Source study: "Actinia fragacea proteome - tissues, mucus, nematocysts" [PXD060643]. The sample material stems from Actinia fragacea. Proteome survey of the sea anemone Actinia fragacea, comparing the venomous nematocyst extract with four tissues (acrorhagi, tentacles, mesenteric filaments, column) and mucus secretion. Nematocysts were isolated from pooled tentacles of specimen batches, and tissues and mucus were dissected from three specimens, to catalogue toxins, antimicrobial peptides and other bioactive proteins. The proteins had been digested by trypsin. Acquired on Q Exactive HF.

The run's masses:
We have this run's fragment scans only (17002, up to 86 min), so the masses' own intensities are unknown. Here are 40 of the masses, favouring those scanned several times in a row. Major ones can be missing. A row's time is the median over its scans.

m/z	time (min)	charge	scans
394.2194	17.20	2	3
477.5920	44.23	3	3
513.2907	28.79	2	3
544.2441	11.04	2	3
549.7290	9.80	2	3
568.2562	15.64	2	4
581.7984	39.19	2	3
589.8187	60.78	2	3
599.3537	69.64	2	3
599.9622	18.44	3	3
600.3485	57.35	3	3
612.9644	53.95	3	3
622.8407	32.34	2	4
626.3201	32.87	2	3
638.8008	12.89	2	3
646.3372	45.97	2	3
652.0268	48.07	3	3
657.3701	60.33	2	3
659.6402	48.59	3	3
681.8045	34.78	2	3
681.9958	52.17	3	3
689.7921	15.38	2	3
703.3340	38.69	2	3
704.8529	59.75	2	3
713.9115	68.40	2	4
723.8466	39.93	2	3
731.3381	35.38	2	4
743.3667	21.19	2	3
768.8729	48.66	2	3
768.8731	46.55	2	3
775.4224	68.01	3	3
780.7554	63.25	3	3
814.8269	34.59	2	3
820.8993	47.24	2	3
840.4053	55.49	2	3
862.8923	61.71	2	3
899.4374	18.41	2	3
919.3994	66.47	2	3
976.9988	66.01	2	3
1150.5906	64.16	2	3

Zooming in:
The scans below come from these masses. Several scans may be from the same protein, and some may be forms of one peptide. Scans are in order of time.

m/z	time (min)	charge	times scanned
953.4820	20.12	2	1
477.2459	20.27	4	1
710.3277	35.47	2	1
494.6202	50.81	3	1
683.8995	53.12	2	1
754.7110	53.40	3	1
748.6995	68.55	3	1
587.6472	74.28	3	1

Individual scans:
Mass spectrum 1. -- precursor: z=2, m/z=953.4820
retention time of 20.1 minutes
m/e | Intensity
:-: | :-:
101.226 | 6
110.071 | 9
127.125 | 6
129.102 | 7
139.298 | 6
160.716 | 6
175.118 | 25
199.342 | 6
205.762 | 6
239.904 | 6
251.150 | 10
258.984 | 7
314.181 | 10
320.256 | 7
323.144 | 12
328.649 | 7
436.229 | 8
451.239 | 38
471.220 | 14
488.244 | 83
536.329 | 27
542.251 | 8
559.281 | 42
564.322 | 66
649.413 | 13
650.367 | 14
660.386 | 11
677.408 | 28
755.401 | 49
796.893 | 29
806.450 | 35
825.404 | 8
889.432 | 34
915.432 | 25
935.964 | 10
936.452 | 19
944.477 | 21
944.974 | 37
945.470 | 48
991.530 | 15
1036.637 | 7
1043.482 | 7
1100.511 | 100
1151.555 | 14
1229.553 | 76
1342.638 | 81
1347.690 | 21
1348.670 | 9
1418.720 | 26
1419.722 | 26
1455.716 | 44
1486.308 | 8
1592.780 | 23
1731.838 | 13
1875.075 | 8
Peptide candidates:
- KGQHLLEGQC(cam)PVAPSER | 99%
Identified fragments:
* 110.07 = imm H
* 175.12 = y1
* 251.15 = int HL
* 314.18 = b3
* 323.14 = int GQH
* 436.23 = int GQHL
* 451.24 = b4
* 471.22 = y4-NH3
* 488.24 = y4
* 536.33 = a5
* 542.25 = y5-NH3
* 559.28 = y5
* 564.32 = b5
* 649.41 = a6
* 660.39 = b6-NH3
* 677.41 = b6
* 755.40 = y7
* 796.89 = y14^2+
* 806.45 = b7
* 889.43 = y16^2+
* 915.43 = y8
* 944.48 = p-H2O^2+
* 944.97 = p-NH3^2+
* 945.47 = p-NH3^2+ iso1
* 991.53 = b9
* 1043.48 = y9
* 1100.51 = y10
* 1151.56 = b10
* 1229.55 = y11
* 1342.64 = y12
* 1347.69 = b12
* 1418.72 = b13
* 1419.72 = b13 iso1
* 1455.72 = y13
* 1592.78 = y14
* 1731.84 = b16

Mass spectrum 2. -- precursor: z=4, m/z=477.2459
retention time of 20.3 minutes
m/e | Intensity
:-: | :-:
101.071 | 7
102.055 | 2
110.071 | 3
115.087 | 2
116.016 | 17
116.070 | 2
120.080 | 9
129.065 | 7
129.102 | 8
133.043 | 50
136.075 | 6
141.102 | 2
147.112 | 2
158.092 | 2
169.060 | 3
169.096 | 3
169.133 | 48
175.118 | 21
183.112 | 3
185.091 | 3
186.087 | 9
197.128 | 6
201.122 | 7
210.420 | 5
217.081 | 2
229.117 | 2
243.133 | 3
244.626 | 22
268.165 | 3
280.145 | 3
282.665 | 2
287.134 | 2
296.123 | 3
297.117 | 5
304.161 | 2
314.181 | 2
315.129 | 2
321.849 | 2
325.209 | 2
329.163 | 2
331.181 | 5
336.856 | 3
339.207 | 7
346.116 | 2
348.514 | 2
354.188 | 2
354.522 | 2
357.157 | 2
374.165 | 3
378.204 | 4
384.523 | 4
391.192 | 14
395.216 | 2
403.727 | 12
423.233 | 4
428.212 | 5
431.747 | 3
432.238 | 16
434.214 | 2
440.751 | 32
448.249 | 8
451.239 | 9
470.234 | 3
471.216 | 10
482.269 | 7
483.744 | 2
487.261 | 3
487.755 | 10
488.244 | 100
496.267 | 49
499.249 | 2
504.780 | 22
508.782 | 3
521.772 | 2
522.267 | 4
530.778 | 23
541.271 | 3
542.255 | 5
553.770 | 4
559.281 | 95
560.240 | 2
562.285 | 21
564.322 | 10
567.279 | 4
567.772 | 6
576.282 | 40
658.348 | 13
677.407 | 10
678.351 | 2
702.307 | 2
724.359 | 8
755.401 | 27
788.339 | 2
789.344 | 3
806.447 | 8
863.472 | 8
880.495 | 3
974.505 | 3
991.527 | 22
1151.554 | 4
Same neutral mass as scan 1, in a different charge state and at about the same time. Shared peaks include scan 1's b6, b7, b9, b10, y1, y4, y5 and y7.
Peptide candidates:
- KGQHLLEGQC(cam)PVAPSER | 99%
Identified fragments:
* 101.07 = imm Q
* 102.06 = imm E
* 110.07 = imm H
* 133.04 = imm C(cam)
* 158.09 = y1-NH3
* 169.10 = b2-NH3
* 169.13 = int PV-CO
* 175.12 = y1
* 185.09 = int PS
* 186.09 = int GQ
* 197.13 = int PV
* 217.08 = int SE
* 243.13 = int LE
* 244.63 = y4^2+
* 268.17 = int PVA
* 280.15 = y5^2+
* 282.67 = b5^2+
* 287.13 = y2-NH3
* 297.12 = int EGQ-H2O
* 304.16 = y2
* 314.18 = b3
* 315.13 = int EGQ
* 331.18 = b9^3+
* 339.21 = b6^2+
* 346.12 = int GQC(cam)
* 357.16 = int C(cam)PV
* 374.17 = y3-NH3
* 378.20 = y7^2+
* 384.52 = b10^3+
* 391.19 = y3
* 395.22 = b7-NH3^2+
* 403.73 = b7^2+
* 423.23 = b8-H2O^2+
* 428.21 = int LEGQ
* 432.24 = b8^2+
* 434.21 = b4-NH3
* 451.24 = b4
* 470.23 = y4-H2O
* 471.22 = y4-NH3
* 487.26 = b9-H2O^2+
* 487.76 = b9-NH3^2+
* 488.24 = y4
* 496.27 = b9^2+
* 541.27 = y5-H2O
* 542.26 = y5-NH3
* 559.28 = y5
* 564.32 = b5
* 567.28 = b10-H2O^2+
* 567.77 = b10-NH3^2+
* 576.28 = b10^2+
* 658.35 = y6
* 677.41 = b6
* 755.40 = y7
* 806.45 = b7
* 863.47 = b8
* 974.51 = b9-NH3
* 991.53 = b9
* 1151.55 = b10

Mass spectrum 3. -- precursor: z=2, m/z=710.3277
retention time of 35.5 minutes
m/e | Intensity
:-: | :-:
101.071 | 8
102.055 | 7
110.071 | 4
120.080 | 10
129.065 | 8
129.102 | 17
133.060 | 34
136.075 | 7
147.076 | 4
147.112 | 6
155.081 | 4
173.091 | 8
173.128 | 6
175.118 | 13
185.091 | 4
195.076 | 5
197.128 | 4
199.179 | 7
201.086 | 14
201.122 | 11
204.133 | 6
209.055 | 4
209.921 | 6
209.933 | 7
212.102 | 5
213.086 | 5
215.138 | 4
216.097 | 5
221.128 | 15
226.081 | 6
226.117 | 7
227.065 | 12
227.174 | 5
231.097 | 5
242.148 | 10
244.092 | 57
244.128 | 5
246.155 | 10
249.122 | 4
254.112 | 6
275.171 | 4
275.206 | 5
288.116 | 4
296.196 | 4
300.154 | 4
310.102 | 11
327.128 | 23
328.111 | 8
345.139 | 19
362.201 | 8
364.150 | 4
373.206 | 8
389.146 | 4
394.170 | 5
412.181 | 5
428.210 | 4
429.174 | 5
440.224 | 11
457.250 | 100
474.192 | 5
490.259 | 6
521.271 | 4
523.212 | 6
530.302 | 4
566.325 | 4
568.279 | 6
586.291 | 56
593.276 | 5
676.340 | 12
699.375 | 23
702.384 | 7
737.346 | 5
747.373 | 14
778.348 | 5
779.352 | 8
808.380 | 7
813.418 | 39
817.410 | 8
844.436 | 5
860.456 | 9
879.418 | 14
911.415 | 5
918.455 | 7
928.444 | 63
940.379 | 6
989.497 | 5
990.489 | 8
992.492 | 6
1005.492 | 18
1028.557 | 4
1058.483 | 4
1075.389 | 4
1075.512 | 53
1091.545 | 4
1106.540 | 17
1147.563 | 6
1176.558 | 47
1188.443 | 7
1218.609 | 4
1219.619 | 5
Peptide candidates:
- DQTFDNIEPNAR | 99%
Identified fragments:
* 101.07 = imm Q
* 102.06 = imm E
* 120.08 = imm F
* 175.12 = y1
* 212.10 = int PN
* 216.10 = a2
* 221.13 = int TF-CO
* 226.08 = b2-H2O
* 227.07 = b2-NH3
* 244.09 = b2
* 246.16 = y2
* 249.12 = int TF
* 327.13 = b3-H2O
* 328.11 = b3-NH3
* 345.14 = b3
* 364.15 = int TFD
* 412.18 = int EPNA
* 440.22 = y4-NH3
* 457.25 = y4
* 474.19 = b4-H2O
* 568.28 = y5-H2O
* 586.29 = y5
* 699.38 = y6
* 813.42 = y7
* 911.42 = y8-NH3
* 928.44 = y8
* 1058.48 = y9-NH3
* 1075.51 = y9
* 1176.56 = y10
Likely interfering peptide: EAAGTELAWQSAGK, 2+, precursor 709.85. Ions: y1 147.11, b2 201.09, y2 204.13, y3 275.17, y4 362.20, y5 490.26, y6 676.34, y7 747.37, y8 860.46, y9 989.50, y11 1147.56, y12 1218.61

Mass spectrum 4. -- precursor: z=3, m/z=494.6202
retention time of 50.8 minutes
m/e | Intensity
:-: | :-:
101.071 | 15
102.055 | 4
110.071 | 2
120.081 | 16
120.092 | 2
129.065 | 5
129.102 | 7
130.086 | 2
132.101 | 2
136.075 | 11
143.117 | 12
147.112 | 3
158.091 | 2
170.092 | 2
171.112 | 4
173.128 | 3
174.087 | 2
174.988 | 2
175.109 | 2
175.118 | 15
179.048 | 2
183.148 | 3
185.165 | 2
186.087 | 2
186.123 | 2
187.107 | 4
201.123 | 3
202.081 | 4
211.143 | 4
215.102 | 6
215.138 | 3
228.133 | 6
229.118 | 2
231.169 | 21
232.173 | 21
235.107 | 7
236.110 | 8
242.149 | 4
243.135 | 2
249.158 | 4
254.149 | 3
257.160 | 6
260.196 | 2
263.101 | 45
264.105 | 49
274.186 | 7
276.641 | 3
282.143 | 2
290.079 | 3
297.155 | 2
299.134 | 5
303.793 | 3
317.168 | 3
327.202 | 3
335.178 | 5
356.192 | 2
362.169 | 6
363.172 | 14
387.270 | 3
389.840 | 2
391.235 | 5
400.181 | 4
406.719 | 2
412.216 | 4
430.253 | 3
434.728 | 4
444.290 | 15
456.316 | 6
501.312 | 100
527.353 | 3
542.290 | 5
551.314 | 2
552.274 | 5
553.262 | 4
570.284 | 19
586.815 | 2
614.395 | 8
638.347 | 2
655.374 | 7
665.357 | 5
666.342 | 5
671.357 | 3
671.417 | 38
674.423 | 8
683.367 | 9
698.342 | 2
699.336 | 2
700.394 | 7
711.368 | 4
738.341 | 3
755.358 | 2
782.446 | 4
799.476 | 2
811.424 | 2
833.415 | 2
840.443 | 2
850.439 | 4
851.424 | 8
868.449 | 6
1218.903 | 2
Peptide candidates:
- LPSNTGLQGIGGIVR | 99%
Identified fragments:
* 101.07 = imm Q
* 158.09 = y1-NH3
* 175.12 = y1
* 183.15 = a2
* 211.14 = b2
* 228.13 = int GIG
* 257.16 = y2-NH3
* 274.19 = y2
* 299.13 = int PSN
* 327.20 = int GGIV
* 356.19 = int GLQG
* 387.27 = y3
* 400.18 = int PSNT
* 412.22 = b4
* 444.29 = y4
* 501.31 = y5
* 542.29 = a6
* 552.27 = b6-H2O
* 553.26 = b6-NH3
* 570.28 = b6
* 614.40 = y6
* 655.37 = a7
* 665.36 = b7-H2O
* 666.34 = b7-NH3
* 671.42 = y7
* 683.37 = b7
* 782.45 = y8-NH3
* 799.48 = y8
* 811.42 = b8
* 850.44 = b9-H2O
* 851.42 = b9-NH3
* 868.45 = b9

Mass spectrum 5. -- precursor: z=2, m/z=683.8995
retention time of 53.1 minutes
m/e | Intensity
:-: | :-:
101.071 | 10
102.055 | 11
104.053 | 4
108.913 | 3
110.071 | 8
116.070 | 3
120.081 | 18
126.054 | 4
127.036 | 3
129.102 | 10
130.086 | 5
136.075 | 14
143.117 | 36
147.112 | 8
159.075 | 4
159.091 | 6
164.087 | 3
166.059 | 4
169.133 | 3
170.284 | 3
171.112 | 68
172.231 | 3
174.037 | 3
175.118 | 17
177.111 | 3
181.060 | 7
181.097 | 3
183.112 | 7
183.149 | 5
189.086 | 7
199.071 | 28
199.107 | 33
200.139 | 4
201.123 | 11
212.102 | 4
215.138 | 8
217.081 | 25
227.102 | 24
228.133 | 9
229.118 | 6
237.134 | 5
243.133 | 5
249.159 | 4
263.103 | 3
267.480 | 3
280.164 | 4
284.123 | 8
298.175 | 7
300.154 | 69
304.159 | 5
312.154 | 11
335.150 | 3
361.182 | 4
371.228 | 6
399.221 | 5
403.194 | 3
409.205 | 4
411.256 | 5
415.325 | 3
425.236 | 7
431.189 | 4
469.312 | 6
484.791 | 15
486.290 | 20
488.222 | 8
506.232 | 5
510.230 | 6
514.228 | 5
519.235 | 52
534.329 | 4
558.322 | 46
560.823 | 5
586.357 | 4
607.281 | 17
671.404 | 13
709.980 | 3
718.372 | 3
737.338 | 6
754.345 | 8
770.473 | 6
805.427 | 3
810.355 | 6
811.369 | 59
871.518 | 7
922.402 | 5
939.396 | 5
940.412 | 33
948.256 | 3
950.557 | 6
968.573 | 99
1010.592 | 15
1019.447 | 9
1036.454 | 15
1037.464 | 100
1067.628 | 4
Peptide candidates:
- GIEVPTVLPNTVK | 99%
Identified fragments:
* 102.06 = imm E
* 129.10 = y1-H2O
* 130.09 = y1-NH3
* 143.12 = a2
* 147.11 = y1
* 171.11 = b2
* 280.16 = int VPT-H2O
* 298.18 = int VPT
* 300.15 = b3
* 371.23 = a4
* 399.22 = b4
* 411.26 = int PTVL
* 484.79 = y9^2+
* 534.33 = y10^2+
* 558.32 = y5
* 671.40 = y6
* 770.47 = y7
* 871.52 = y8
* 950.56 = y9-H2O
* 968.57 = y9

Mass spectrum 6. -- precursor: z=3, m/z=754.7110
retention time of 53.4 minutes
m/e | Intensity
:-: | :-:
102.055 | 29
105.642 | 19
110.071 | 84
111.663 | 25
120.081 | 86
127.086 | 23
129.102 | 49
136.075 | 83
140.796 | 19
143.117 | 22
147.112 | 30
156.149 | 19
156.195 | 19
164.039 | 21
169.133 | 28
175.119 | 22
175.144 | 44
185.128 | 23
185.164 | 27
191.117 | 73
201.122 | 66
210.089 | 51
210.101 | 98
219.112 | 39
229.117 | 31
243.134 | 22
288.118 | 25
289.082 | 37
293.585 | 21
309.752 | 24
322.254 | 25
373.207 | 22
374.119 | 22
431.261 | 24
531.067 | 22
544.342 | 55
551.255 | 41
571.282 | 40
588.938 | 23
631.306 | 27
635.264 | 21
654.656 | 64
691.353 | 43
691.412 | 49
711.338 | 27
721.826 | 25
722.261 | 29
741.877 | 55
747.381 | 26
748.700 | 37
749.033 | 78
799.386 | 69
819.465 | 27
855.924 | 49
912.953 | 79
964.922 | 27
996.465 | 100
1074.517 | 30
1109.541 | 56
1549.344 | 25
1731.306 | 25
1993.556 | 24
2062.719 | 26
Peptide candidates: not identified

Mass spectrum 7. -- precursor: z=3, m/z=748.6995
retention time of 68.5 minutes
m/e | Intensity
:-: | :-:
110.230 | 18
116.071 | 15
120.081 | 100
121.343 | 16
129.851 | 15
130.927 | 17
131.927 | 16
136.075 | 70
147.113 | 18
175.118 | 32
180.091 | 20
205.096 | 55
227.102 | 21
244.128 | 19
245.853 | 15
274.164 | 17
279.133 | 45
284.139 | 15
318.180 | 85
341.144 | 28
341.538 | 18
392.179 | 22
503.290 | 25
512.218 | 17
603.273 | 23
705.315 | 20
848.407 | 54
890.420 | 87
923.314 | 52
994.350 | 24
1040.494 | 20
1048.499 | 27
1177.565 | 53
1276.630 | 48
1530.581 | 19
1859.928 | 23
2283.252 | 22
Peptide candidates:
- FGLFPENYVESITEDEAKR | 90%
Identified fragments:
* 120.08 = imm F
* 136.08 = imm Y
* 175.12 = y1
* 205.10 = b2
* 227.10 = int PE
* 318.18 = b3
* 341.14 = int PEN
* 392.18 = int YVE
* 503.29 = y4
* 603.27 = int PENYV
* 848.41 = y7
* 890.42 = y15^2+
* 1040.49 = y18-NH3^2+
* 1177.57 = y10
* 1276.63 = y11

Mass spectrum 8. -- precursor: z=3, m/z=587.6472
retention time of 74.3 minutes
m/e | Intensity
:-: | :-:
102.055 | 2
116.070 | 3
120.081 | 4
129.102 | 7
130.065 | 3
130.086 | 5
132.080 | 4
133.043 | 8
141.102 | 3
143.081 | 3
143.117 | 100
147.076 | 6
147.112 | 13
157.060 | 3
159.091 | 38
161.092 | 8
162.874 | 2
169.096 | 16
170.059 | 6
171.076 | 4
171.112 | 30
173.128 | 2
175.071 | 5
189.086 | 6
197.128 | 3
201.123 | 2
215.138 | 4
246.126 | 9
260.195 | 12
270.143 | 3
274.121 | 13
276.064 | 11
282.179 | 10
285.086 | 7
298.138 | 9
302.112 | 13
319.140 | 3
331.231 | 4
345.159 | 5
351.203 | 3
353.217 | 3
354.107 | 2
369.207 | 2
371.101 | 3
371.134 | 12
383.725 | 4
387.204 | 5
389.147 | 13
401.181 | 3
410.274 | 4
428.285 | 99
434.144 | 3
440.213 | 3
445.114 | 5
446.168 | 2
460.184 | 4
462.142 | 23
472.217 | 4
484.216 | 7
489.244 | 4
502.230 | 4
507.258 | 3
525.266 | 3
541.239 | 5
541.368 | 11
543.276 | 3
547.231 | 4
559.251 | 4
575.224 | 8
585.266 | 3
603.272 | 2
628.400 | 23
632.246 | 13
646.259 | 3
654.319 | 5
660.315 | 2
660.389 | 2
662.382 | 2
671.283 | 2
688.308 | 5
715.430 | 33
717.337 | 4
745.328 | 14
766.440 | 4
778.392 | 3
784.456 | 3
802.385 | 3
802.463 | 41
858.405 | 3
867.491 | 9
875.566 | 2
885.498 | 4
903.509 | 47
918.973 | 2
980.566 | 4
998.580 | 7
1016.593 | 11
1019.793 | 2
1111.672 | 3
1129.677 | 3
Peptide candidates:
- AVWDC(cam)LLTSSSLPAIK | 99%
Identified fragments:
* 129.10 = y1-H2O
* 130.09 = y1-NH3
* 133.04 = imm C(cam)
* 141.10 = int PA-CO
* 143.12 = a2
* 147.08 = int SS-CO
* 147.11 = y1
* 157.06 = int SS-H2O
* 159.09 = imm W
* 161.09 = int TS-CO
* 169.10 = int PA
* 171.08 = int TS-H2O
* 171.11 = b2
* 173.13 = int SL-CO
* 175.07 = int SS
* 189.09 = int TS
* 197.13 = int LT-H2O
* 201.12 = int SL
* 215.14 = int LT
* 246.13 = int C(cam)L-CO
* 260.20 = y2
* 274.12 = int C(cam)L
* 276.06 = int DC(cam)
* 282.18 = int LPA
* 302.11 = int WD
* 331.23 = y3
* 387.20 = int C(cam)LL
* 389.15 = int DC(cam)L
* 401.18 = int VWD
* 410.27 = y4-H2O
* 428.29 = y4
* 462.14 = int WDC(cam)
* 472.22 = b4
* 502.23 = int DC(cam)LL
* 541.37 = y5
* 575.22 = int WDC(cam)L
* 628.40 = y6
* 632.25 = b5
* 715.43 = y7
* 717.34 = a6
* 745.33 = b6
* 784.46 = y8-H2O
* 802.46 = y8
* 885.50 = y9-H2O
* 903.51 = y9
* 998.58 = y10-H2O
* 1016.59 = y10
* 1111.67 = y11-H2O
* 1129.68 = y11

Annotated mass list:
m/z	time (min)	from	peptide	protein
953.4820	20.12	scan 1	KGQHLLEGQC(cam)PVAPSER	Trefoil factor 2-like (A0A6P8IY78)
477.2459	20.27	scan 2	KGQHLLEGQC(cam)PVAPSER	Trefoil factor 2-like (A0A6P8IY78)
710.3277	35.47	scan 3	DQTFDNIEPNAR	Counting factor 60-like (A0A6P8I8L1)
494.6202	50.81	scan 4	LPSNTGLQGIGGIVR	Neurotrypsin-like (A0A6P8H497)
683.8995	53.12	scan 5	GIEVPTVLPNTVK	Intersectin-1-like isoform X1 (A0A6P8HF09)
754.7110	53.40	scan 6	unlabelled	-
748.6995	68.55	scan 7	FGLFPENYVESITEDEAKR	Intersectin-1-like isoform X1 (A0A6P8HF09)
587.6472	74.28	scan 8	AVWDC(cam)LLTSSSLPAIK	Counting factor 60-like (A0A6P8I8L1)

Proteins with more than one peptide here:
- Scans 3 and 8: 2 peptides of Counting factor 60-like (LOC116299823, A0A6P8I8L1, Actinia tenebrosa). These scans cover residues 74-89 and 196-207 of its 448 residues.
- Scans 5 and 7: 2 peptides of Intersectin-1-like isoform X1 (LOC116291310, A0A6P8HF09, Actinia tenebrosa). These scans cover residues 87-99 and 875-893 of its 1799 residues.